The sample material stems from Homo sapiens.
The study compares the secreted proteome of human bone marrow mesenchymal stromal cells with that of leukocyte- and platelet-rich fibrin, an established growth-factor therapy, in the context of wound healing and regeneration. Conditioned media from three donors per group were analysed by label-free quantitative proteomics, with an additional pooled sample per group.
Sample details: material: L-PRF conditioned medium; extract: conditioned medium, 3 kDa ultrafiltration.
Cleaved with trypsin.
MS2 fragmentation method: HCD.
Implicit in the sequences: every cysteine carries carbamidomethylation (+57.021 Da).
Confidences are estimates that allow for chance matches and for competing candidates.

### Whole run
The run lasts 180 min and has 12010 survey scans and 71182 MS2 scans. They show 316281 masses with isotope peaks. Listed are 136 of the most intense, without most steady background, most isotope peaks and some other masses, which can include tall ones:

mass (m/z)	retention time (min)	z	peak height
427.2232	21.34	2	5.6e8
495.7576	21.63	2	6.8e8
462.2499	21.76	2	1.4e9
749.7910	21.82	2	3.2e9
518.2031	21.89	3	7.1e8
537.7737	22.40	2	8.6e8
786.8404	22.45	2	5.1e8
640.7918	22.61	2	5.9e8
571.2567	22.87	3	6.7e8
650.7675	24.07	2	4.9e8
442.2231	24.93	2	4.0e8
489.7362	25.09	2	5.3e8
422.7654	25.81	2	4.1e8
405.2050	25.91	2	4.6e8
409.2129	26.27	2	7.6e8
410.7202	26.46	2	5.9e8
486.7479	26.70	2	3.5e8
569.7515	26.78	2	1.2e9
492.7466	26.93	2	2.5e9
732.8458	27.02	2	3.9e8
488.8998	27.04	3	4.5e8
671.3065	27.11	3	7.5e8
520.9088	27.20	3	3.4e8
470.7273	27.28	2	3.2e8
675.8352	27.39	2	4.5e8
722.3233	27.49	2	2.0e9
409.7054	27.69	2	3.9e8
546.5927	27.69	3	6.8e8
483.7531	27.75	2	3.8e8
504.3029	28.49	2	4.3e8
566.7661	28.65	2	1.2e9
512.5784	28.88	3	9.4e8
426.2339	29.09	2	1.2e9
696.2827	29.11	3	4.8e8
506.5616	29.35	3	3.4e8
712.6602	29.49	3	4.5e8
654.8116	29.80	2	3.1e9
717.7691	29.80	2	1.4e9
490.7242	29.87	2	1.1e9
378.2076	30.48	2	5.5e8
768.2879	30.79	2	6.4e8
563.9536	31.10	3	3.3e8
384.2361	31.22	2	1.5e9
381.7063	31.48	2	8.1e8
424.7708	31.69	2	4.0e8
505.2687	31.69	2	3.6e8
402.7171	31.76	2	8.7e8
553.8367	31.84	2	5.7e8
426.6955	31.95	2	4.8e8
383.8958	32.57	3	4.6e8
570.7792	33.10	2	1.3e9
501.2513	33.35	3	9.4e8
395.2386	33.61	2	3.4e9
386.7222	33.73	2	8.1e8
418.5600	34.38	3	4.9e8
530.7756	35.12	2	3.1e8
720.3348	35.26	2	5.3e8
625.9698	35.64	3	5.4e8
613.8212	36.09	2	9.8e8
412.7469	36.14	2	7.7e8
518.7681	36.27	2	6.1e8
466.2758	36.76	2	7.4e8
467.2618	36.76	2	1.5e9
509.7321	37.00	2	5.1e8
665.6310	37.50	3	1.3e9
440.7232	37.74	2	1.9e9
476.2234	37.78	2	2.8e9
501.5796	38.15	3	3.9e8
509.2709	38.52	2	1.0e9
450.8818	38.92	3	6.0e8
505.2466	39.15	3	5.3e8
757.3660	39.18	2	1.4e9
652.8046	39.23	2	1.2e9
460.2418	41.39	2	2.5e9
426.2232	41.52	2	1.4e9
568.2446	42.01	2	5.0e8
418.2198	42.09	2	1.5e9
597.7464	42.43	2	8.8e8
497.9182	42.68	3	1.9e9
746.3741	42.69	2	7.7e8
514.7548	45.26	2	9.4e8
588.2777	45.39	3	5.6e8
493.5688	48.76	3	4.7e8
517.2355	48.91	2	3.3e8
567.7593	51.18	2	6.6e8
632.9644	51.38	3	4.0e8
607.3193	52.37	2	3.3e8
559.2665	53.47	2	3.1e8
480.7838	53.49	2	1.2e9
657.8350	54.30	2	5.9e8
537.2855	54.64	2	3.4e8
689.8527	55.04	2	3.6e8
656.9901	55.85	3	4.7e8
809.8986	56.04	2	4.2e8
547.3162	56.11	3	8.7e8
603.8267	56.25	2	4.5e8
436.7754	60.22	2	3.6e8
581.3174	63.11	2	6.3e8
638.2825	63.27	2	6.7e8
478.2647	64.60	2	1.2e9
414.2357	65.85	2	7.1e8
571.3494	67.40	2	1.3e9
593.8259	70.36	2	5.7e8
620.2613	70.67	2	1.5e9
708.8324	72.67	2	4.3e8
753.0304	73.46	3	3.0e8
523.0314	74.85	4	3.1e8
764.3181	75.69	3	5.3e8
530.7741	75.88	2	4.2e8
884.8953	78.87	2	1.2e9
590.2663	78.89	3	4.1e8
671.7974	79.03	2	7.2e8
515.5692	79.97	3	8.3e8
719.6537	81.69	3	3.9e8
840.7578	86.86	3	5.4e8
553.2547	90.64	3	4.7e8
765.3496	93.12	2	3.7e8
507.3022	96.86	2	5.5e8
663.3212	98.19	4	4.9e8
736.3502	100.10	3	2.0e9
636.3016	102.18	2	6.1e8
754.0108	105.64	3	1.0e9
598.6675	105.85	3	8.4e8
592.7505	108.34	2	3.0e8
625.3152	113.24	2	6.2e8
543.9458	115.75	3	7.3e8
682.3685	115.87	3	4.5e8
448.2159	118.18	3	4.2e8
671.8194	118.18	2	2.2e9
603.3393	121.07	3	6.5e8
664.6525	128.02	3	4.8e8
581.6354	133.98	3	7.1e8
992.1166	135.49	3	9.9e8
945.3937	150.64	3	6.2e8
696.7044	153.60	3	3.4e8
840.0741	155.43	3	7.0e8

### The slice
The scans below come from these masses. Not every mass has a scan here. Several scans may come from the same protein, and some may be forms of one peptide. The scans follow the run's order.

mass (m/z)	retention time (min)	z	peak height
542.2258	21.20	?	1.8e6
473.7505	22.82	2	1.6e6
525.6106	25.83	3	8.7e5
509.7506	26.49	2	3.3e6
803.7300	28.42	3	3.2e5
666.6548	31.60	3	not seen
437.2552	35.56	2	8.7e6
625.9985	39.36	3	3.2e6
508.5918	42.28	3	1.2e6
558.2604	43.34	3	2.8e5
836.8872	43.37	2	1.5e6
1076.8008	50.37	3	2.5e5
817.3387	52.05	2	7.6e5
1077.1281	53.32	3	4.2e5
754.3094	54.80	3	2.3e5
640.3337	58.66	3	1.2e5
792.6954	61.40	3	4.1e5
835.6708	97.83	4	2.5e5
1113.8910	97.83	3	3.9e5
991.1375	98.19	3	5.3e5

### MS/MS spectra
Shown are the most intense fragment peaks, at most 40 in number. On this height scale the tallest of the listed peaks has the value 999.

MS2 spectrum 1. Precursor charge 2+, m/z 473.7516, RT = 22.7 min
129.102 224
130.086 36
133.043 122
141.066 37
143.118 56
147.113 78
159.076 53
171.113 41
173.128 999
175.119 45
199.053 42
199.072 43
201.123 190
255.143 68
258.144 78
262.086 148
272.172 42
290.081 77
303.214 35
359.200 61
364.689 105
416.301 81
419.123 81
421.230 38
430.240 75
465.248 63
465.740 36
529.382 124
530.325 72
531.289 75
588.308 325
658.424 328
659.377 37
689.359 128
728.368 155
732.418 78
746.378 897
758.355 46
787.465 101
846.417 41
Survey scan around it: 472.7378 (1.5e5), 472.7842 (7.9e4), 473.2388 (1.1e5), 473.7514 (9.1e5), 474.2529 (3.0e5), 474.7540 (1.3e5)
Peak labels: internal-GT-H2O (141.066), internal-LG-CO (143.118), internal-GT (159.076), internal-LG (171.113), a2 (173.128), y1 (175.119), b2 (201.123), y2-NH3 (255.143), b3 (258.144), y2 (272.172), y3 (359.200), y8-H2O++ (364.689), y9-H2O++ (421.230), y4 (430.240), y5 (531.289), y7 (689.359), y8-H2O (728.368), y8 (746.378)
Candidates: {"SLGTGTASPR": "high"}
Source protein: Bridging integrator 2 (BIN2, Q9UBW5)

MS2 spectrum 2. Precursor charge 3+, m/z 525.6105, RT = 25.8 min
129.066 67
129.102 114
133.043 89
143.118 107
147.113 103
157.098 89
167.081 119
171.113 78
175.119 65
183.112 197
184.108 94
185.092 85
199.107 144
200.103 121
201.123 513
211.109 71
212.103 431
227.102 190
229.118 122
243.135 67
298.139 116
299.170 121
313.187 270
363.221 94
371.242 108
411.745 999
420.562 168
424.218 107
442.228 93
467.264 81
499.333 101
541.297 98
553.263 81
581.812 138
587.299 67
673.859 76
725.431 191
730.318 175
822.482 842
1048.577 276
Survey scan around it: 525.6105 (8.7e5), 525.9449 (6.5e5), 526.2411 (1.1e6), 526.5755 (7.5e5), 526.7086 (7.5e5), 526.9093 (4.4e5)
Peak labels: internal-SP-CO (157.098), internal-SP-H2O (167.081), y1 (175.119), internal-PN-CO (184.108), internal-SP (185.092), internal-PE-CO (199.107), a2 (201.123), b2-H2O (211.109), internal-PN (212.103), internal-PE (227.102), b2 (229.118), b3-H2O (298.139), y6++ (363.221), y3 (371.242), y7++ (411.745), y11+++ (420.562), y8-H2O++ (467.264), y4 (499.333), y10++ (581.812), y12++ (673.859), y6 (725.431), y7 (822.482), y9 (1048.577)
Candidates: {"EVSPNPEPPEKPVR": "high"}
Source protein: Bridging integrator 2 (BIN2, Q9UBW5)

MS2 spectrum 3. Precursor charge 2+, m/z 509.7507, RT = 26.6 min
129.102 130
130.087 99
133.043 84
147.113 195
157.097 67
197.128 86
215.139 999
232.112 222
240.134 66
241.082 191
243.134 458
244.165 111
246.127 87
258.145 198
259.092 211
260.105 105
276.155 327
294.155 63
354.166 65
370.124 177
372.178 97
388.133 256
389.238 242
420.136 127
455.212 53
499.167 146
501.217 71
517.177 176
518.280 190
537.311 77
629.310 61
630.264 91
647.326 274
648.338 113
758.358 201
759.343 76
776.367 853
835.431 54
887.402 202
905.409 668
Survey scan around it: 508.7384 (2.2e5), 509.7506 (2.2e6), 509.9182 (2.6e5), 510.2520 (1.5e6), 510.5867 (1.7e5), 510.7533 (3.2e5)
Peak labels: y1-H2O (129.102), y1-NH3 (130.087), y1 (147.113), a2 (215.139), internal-EE-H2O (241.082), b2 (243.134), y2-H2O (258.145), internal-EE (259.092), y2 (276.155), b3-H2O (354.166), internal-EEE-H2O (370.124), b3 (372.178), internal-EEE (388.133), y3 (389.238), b4 (501.217), internal-EEEE (517.177), y4 (518.280), y5-H2O (629.310), b5 (630.264), y5 (647.326), y6-H2O (758.358), y6-NH3 (759.343), y6 (776.367), y7-H2O (887.402), y7 (905.409)
Candidates: {"LEEEEIEK": "high"}
Source protein: Bridging integrator 2 (BIN2, Q9UBW5)

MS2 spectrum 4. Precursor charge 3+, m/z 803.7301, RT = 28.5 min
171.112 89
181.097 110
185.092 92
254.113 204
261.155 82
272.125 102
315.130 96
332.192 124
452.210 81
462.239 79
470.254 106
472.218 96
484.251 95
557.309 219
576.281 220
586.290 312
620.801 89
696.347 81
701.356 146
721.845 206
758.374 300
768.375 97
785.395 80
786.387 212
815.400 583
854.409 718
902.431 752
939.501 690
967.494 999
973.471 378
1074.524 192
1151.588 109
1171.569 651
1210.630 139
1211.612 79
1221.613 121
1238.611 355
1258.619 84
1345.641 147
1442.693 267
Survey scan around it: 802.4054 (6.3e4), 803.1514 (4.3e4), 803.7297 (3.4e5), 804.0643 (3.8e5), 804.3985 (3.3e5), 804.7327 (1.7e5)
Peak labels: internal-SP (185.092), internal-PSS-H2O (254.113), internal-PSS (272.125), b10++ (484.251), y5 (557.309), y13++ (586.290), y14-H2O++ (620.801), y7 (701.356), y16++ (721.845), y8 (758.374), y9 (815.400), b9 (854.409), y10 (902.431), a10 (939.501), b10 (967.494), y11 (973.471), y12 (1074.524), b12 (1151.588), y13 (1171.569), b13 (1238.611), y14 (1258.619), y15 (1345.641), y16 (1442.693)
Candidates: {"ASPRPSSGNIPSSPTASGGGSPTSPR": "fairly high"}
Source protein: Bridging integrator 2 (BIN2, Q9UBW5)

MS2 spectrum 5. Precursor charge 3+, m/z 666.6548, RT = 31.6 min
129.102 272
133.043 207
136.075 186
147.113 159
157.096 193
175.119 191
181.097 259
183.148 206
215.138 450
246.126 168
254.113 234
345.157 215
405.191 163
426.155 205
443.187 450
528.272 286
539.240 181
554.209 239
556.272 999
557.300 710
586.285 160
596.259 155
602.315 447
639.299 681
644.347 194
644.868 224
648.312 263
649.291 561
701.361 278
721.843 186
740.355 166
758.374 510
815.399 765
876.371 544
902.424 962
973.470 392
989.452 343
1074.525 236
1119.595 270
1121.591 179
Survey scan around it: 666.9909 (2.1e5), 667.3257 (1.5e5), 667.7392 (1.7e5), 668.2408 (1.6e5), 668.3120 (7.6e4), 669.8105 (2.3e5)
Relative to scan 4, the neutral mass is about 411.23 Da lighter. The peaks in common include that scan's y7, y8, y9, y10, y11, y12, y13++ and y16++. Moved by the same mass: that scan's b9 to 443.187 (b5 here), b10 to 556.272 (b6 here), b12 to 740.355 (b8 here).
Peak labels: a2 (157.096), y1 (175.119), b3-H2O (254.113), b5-NH3 (426.155), b5 (443.187), a6 (528.272), b6-NH3 (539.240), b6 (556.272), y5 (557.300), y13++ (586.285), y6 (644.347), y7 (701.361), y16++ (721.843), b8 (740.355), y8 (758.374), y9 (815.399), y10 (902.424), y11 (973.470), y12 (1074.525)
Candidates: {"PSSGNIPSSPTASGGGSPTSPR": "high"}
Source protein: Bridging integrator 2 (BIN2, Q9UBW5)

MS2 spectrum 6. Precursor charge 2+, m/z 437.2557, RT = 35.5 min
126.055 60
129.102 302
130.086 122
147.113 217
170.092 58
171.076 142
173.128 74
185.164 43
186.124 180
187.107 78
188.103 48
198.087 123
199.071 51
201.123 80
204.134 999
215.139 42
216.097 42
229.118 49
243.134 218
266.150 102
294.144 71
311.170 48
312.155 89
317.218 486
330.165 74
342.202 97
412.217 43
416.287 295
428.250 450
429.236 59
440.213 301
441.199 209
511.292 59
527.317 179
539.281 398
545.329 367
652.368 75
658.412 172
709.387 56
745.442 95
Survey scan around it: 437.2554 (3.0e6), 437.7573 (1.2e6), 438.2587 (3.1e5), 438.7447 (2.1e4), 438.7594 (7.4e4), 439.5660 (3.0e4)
Peak labels: y1-H2O (129.102), y1-NH3 (130.086), y1 (147.113), a2 (188.103), b2-H2O (198.087), b2-NH3 (199.071), y2-NH3 (201.123), internal-LE-CO (215.139), b2 (216.097), internal-EV (229.118), internal-LE (243.134), b3-H2O (311.170), b3-NH3 (312.155), y3 (317.218), internal-SLE (330.165), internal-LEV (342.202), y4 (416.287), precursor-H2O++ (428.250), internal-SLEV (429.236), b4-H2O (440.213), b4-NH3 (441.199), y5-H2O (527.317), b5-H2O (539.281), y5 (545.329), y6 (658.412), b7-H2O (709.387), y7 (745.442)
Candidates: {"QSLEVVAK": "high"}
Source protein: Exportin-6 (XPO6, Q96QU8)

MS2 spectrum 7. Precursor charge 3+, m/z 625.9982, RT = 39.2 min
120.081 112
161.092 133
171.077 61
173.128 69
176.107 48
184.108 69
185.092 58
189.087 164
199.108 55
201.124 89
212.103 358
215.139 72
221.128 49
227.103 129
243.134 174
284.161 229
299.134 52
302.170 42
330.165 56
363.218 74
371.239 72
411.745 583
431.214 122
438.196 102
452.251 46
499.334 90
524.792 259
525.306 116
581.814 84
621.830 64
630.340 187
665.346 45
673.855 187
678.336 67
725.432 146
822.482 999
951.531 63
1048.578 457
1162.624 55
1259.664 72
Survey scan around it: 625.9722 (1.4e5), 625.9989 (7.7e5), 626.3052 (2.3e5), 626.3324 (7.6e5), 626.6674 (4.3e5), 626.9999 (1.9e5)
Relative to scan 2, the neutral mass is about 301.16 Da heavier. The peaks in common include scan 2's y4, y6, y6++, y7, y7++, y9, y10++ and y12++.
Peak labels: a2 (161.092), b2-H2O (171.077), internal-SL-CO (173.128), internal-PN-CO (184.108), internal-SP (185.092), b2 (189.087), internal-PE-CO (199.108), internal-SL (201.124), internal-PN (212.103), internal-LE-CO (215.139), internal-PE (227.103), internal-LE (243.134), b3-H2O (284.161), internal-SPN (299.134), b3 (302.170), internal-SLE (330.165), y6++ (363.218), y3 (371.239), y7++ (411.745), b4 (431.214), internal-PNPE (438.196), internal-PPEK (452.251), y4 (499.334), y9++ (524.792), y10++ (581.814), y11-NH3++ (621.830), y11++ (630.340), y12-NH3++ (665.346), y12++ (673.855), y6 (725.432), y7 (822.482), y8 (951.531), y9 (1048.578), y10 (1162.624), y11 (1259.664)
Candidates: {"TSLEVSPNPEPPEKPVR": "high"}
Source protein: Bridging integrator 2 (BIN2, Q9UBW5)

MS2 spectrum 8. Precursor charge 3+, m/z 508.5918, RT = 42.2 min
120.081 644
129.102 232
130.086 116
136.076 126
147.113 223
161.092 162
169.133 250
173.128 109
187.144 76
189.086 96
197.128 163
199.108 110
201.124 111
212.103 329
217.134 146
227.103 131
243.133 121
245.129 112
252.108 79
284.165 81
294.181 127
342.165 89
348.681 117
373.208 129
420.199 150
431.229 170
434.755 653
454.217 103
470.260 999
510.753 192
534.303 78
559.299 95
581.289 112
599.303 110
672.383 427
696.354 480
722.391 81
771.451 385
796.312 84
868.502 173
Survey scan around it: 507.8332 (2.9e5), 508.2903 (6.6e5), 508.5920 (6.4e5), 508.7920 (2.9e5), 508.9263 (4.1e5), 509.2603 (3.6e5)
Relative to scan 7, the neutral mass is about 352.22 Da lighter. The peaks in common include that scan's b2. Shifted by that mass: that scan's y4 to 147.113 (y1 here), y6 to 373.208 (y3 here), y7 to 470.260 (y4 here), y8 to 599.303 (y5 here), y9 to 696.354 (y6 here).
Peak labels: y1-H2O (129.102), y1-NH3 (130.086), y1 (147.113), a2 (161.092), b2 (189.086), y6++ (348.681), y3 (373.208), y4 (470.260), y5-H2O (581.289), y5 (599.303), y6 (696.354)
Candidates: {"TSLEVSPNPEPPEK": "fairly high"}
Source protein: Bridging integrator 2 (BIN2, Q9UBW5)

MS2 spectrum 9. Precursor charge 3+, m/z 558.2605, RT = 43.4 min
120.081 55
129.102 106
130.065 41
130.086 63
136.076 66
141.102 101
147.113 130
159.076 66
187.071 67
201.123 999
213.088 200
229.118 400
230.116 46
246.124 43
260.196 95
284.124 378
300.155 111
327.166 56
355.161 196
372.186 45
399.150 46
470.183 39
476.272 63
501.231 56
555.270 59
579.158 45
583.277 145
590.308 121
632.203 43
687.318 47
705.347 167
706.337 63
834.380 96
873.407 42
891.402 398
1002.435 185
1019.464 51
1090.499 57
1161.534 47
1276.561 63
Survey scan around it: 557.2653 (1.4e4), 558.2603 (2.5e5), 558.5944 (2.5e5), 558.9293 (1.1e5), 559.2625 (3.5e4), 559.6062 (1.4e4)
Peak labels: y1-H2O (129.102), y1-NH3 (130.086), y1 (147.113), internal-DA-CO (159.076), internal-DA (187.071), a2 (201.123), internal-PD (213.088), b2 (229.118), y2 (260.196), internal-APD (284.124), b3 (300.155), internal-APDA (355.161), y4 (476.272), y9-H2O++ (501.231), b6 (583.277), y5 (590.308), y13++ (687.318), y6 (705.347), y7 (834.380), y8-H2O (873.407), y8 (891.402), y9-NH3 (1002.435), y9 (1019.464), y10 (1090.499), y11 (1161.534), y12 (1276.561)
Candidates: {"DLAPDAAQGEDNSEIK": "high"}
Source protein: Bridging integrator 2 (BIN2, Q9UBW5)

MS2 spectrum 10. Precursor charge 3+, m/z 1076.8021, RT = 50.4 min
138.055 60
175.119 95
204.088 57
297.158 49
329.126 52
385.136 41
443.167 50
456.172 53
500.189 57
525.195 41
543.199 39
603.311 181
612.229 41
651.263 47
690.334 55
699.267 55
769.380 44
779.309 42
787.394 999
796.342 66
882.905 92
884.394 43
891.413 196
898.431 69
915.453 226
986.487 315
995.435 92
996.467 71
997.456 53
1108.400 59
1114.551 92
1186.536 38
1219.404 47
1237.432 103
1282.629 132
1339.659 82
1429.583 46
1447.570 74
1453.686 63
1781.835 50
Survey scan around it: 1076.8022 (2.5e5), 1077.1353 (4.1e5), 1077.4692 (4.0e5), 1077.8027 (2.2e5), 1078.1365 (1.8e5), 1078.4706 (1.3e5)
Peak labels: y1 (175.119), internal-PAQ (297.158), internal-PAC (329.126), b4-H2O (385.136), internal-PACN (443.167), b5-H2O (456.172), internal-PACNG (500.189), b6-H2O (543.199), y5 (603.311), y6 (690.334), y7-H2O (769.380), y7 (787.394), y17-NH3++ (882.905), y17++ (891.413), y8-NH3 (898.431), y8 (915.453), y9 (986.487), y19++ (996.467), b11 (1108.400), y10 (1114.551), b12-H2O (1219.404), b12 (1237.432), y12 (1282.629), y13 (1339.659), b14 (1447.570), y14 (1453.686), y17 (1781.835)
Candidates: {"EGSEASSSEEDEPLPACNGPAQAQPSPTTER": "fairly high"}
Source protein: Bridging integrator 2 (BIN2, Q9UBW5)

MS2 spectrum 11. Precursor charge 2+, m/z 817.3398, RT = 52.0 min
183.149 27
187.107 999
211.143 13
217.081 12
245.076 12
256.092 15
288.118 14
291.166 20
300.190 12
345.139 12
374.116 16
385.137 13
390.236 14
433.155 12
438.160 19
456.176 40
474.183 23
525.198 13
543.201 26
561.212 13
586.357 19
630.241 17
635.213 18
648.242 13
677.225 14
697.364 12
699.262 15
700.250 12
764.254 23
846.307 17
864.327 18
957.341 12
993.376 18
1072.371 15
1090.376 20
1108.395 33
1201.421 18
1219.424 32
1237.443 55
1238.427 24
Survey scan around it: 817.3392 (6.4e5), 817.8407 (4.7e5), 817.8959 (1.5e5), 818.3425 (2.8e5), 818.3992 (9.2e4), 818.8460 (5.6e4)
Peak labels: internal-PL-CO (183.149), y2 (187.107), internal-PL (211.143), internal-SE (217.081), internal-ED (245.076), b3-H2O (256.092), internal-SEA (288.118), y3 (300.190), internal-GSEA (345.139), internal-EED (374.116), b4-H2O (385.137), internal-SSEE (433.155), b5-H2O (456.176), b5 (474.183), b6-H2O (543.201), b6 (561.212), b7-H2O (630.241), b7 (648.242), b9-H2O (846.307), b9 (864.327), b10 (993.376), b11-H2O (1090.376), b11 (1108.395), b12-H2O (1219.424), b12 (1237.443)
Candidates: {"EGSEASSSEEDEPLPA": "high"}
Source protein: Bridging integrator 2 (BIN2, Q9UBW5)

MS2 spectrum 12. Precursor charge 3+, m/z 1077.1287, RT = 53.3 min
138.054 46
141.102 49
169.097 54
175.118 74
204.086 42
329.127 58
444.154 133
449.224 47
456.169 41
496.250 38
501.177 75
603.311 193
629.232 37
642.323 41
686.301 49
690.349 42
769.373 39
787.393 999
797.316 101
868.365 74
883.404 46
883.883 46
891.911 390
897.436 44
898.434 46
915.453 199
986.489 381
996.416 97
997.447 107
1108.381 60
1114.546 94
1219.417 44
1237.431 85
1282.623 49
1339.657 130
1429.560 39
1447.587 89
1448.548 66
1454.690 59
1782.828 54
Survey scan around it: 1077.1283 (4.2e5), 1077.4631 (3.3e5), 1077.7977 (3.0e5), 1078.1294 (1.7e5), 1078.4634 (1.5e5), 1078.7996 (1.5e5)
Relative to scan 10, this peptide measures about 0.98 Da heavier. The peaks in common include scan 10's y5, y6, y7, y8, y9, y10, y12 and y13. Moved by the same mass, divided by the ion's charge: that scan's y14 to 1454.690, y17 to 1782.828, y17++ to 891.911.
Peak labels: internal-PA-CO (141.102), internal-PA (169.097), y1 (175.118), internal-PAC (329.127), internal-PACN(deam) (444.154), y8-H2O++ (449.224), b5-H2O (456.169), internal-PAQAQ (496.250), internal-PACN(deam)G (501.177), y5 (603.311), y6 (690.349), y7-H2O (769.373), y7 (787.393), y17-NH3++ (883.404), y17++ (891.911), y8-H2O (897.436), y8-NH3 (898.434), y8 (915.453), y9 (986.489), b11 (1108.381), y10 (1114.546), b12-H2O (1219.417), b12 (1237.431), y12 (1282.623), y13 (1339.657), b14-H2O (1429.560), b14 (1447.587), y14 (1454.690), y17 (1782.828)
Candidates: {"EGSEASSSEEDEPLPACN(deam)GPAQAQPSPTTER": "fairly high"}
Source protein: Bridging integrator 2 (BIN2, Q9UBW5)

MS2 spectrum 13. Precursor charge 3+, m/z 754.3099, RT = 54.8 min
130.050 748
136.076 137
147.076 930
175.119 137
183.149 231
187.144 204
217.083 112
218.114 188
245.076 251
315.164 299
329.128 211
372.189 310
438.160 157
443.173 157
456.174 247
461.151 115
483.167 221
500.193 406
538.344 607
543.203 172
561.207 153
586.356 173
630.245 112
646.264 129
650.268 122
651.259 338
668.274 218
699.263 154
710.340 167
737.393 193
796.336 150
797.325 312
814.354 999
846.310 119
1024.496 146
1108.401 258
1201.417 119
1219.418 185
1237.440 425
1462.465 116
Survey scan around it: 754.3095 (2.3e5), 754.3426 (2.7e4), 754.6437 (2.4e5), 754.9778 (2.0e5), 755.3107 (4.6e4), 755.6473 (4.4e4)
Against scan 11, this peptide measures about 627.24 Da heavier. Recurring here: that scan's b6, b11 and b12. Moved by the same mass: that scan's y2 to 814.354 (y8 here).
Peak labels: y1-NH3 (130.050), y1 (147.076), internal-SE (217.083), y2 (218.114), internal-ED (245.076), y3 (315.164), internal-PAC (329.128), y4 (372.189), internal-PACN (443.173), b5-H2O (456.174), internal-SEED (461.151), internal-PACNG (500.193), b6-H2O (543.203), b6 (561.207), b7-H2O (630.245), y6 (646.264), y8-NH3 (797.325), y8 (814.354), b9-H2O (846.310), y10 (1024.496), b11 (1108.401), b12-H2O (1219.418), b12 (1237.440)
Candidates: {"EGSEASSSEEDEPLPACNGPAQ": "fairly high"}
Source protein: Bridging integrator 2 (BIN2, Q9UBW5)

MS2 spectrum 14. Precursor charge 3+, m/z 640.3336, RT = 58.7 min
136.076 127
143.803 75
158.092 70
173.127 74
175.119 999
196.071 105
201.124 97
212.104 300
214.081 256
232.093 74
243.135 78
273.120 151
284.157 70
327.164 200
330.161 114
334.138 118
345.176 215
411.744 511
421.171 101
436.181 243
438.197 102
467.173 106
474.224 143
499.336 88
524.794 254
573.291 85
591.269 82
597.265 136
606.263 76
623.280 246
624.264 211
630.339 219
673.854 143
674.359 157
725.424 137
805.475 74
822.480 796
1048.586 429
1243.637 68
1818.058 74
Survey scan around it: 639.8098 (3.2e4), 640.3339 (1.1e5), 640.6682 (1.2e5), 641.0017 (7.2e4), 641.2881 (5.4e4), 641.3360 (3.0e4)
Compared with scan 7, the neutral mass is about 43.01 Da heavier. Shared peaks include scan 7's y4, y6, y7, y7++, y9, y9++, y11++ and y12++. Shifted by that mass: scan 7's b2 to 232.093, b3 to 345.176, b4 to 474.224.
Peak labels: y1-NH3 (158.092), internal-SL-CO (173.127), y1 (175.119), internal-SL (201.124), internal-PN (212.104), b2-H2O (214.081), b2 (232.093), internal-LE (243.135), b3-H2O (327.164), b3 (345.176), y7++ (411.744), internal-PNPE (438.197), b4 (474.224), y4 (499.336), y9++ (524.794), b5 (573.291), y11++ (630.339), y12++ (673.854), y12++ isotope (674.359), y6 (725.424), y7 (822.480), y9 (1048.586)
Candidates: {"(carb)-TSLEVSPNPEPPEKPVR": "fairly high"}
Source protein: Bridging integrator 2 (BIN2, Q9UBW5)

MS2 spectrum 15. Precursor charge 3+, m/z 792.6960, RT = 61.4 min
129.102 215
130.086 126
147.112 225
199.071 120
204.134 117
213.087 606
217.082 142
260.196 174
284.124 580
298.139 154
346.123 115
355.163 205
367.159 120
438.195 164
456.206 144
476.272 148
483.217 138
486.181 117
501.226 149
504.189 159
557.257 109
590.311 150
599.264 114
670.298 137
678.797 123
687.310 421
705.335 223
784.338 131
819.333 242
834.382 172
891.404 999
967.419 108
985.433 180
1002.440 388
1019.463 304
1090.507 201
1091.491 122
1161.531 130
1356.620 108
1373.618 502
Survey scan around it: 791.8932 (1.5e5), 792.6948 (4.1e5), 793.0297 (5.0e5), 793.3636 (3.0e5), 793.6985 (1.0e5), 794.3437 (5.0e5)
Against scan 9, this peptide measures about 703.31 Da heavier. The peaks in common include scan 9's y5, y6, y7, y8, y9, y10, y11 and y13++.
Peak labels: y1-H2O (129.102), y1-NH3 (130.086), y1 (147.112), b2-H2O (199.071), internal-PD (213.087), b2 (217.082), y2 (260.196), internal-APD (284.124), b3-H2O (298.139), internal-TED (346.123), internal-APDA (355.163), b5-H2O (456.206), y4 (476.272), internal-PDAAQ (483.217), y9-H2O++ (501.226), b6-H2O (557.257), y5 (590.311), y13-NH3++ (678.797), y13++ (687.310), y6 (705.335), b8 (819.333), y7 (834.382), y8 (891.404), b10-H2O (985.433), y9-NH3 (1002.440), y9 (1019.463), y10 (1090.507), y11 (1161.531), y13 (1373.618)
Candidates: {"ESVSATEDLAPDAAQGEDNSEIK": "high"}
Source protein: Bridging integrator 2 (BIN2, Q9UBW5)

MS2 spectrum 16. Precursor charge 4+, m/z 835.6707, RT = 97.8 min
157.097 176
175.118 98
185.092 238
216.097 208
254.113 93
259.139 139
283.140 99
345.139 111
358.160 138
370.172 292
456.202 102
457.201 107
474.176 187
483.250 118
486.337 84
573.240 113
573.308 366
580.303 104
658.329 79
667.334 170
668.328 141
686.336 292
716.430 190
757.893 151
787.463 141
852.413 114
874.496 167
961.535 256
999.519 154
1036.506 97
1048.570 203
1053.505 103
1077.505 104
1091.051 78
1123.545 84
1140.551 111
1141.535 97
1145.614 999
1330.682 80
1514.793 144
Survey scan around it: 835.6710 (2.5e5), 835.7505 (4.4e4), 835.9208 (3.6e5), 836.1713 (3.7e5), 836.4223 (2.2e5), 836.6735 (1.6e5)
Peak labels: internal-PS-CO (157.097), y1 (175.118), internal-PS (185.092), b2 (216.097), internal-GQP (283.140), b3 (345.139), internal-EEV (358.160), internal-PSGQ (370.172), b4 (474.176), y4 (486.337), b5 (573.240), y11++ (573.308), b6-H2O (668.328), b6 (686.336), y6 (716.430), y15++ (757.893), y7 (787.463), b8-H2O (852.413), y8 (874.496), y9 (961.535), y10 (1048.570), y23++ (1091.051), b11-H2O (1141.535), y11 (1145.614), y13 (1330.682), y15 (1514.793)
Candidates: {"SQEEVLPSSTTPSPGGALSPSGQPSSSATEVVLR": "fairly high"}
Source protein: Bridging integrator 2 (BIN2, Q9UBW5)

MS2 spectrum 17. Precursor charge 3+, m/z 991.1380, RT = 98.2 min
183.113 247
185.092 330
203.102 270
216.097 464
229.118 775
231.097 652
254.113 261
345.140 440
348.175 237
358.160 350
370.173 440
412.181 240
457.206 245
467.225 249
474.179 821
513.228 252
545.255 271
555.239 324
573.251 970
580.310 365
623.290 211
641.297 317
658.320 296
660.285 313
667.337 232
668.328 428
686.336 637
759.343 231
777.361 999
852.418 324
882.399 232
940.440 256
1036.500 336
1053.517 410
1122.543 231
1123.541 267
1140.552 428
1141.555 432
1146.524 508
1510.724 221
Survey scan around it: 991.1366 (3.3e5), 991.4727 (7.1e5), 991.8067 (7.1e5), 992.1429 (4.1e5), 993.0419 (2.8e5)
Against scan 16, this peptide measures about 368.26 Da lighter. Recurring here: that scan's b2, b3, b4, b5 and b6. Shifted by that mass: scan 16's y6 to 348.175 (y3 here), y11 to 777.361 (y8 here), y15 to 1146.524 (y12 here).
Peak labels: internal-PS (185.092), internal-TT (203.102), b2 (216.097), y2-H2O (229.118), internal-TE (231.097), b3 (345.140), y3 (348.175), internal-EEV (358.160), internal-PSGQ (370.173), internal-PSGQP (467.225), b4 (474.179), a5 (545.255), b5-H2O (555.239), b5 (573.251), b6-H2O (668.328), b6 (686.336), y8-H2O (759.343), y8 (777.361), y12 (1146.524)
Candidates: {"SQEEVLPSSTTPSPGGALSPSGQPSSSATEV": "fairly high"}
Source protein: Bridging integrator 2 (BIN2, Q9UBW5)

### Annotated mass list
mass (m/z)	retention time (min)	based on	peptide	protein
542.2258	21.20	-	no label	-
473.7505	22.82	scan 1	SLGTGTASPR	BIN2
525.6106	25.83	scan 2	EVSPNPEPPEKPVR	BIN2
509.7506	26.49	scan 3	LEEEEIEK	BIN2
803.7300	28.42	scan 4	ASPRPSSGNIPSSPTASGGGSPTSPR	BIN2
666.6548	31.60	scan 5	PSSGNIPSSPTASGGGSPTSPR	BIN2
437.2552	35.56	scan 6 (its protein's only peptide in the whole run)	QSLEVVAK	XPO6 (rests on one peptide)
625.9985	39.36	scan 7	TSLEVSPNPEPPEKPVR	BIN2
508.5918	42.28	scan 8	TSLEVSPNPEPPEK	BIN2
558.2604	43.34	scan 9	DLAPDAAQGEDNSEIK	BIN2
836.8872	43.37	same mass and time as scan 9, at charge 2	DLAPDAAQGEDNSEIK	BIN2
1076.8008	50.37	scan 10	EGSEASSSEEDEPLPACNGPAQAQPSPTTER	BIN2
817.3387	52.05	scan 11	EGSEASSSEEDEPLPA	BIN2
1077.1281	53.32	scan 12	EGSEASSSEEDEPLPACN(deam)GPAQAQPSPTTER	BIN2
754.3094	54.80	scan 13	EGSEASSSEEDEPLPACNGPAQ	BIN2
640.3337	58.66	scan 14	(carb)-TSLEVSPNPEPPEKPVR	BIN2
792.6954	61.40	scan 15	ESVSATEDLAPDAAQGEDNSEIK	BIN2
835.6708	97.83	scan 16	SQEEVLPSSTTPSPGGALSPSGQPSSSATEVVLR	BIN2
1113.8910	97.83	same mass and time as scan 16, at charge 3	SQEEVLPSSTTPSPGGALSPSGQPSSSATEVVLR	BIN2
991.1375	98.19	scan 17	SQEEVLPSSTTPSPGGALSPSGQPSSSATEV	BIN2

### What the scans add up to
- Scans 1, 2, 3, 4, 5, 7, 8, 9, 10, 11, 12, 13, 14, 15, 16 and 17: 14 peptides of Bridging integrator 2 (BIN2, Q9UBW5). These scans cover residues 291-313, 316-354, 357-390, 424-449 and 451-477 of its 565 residues.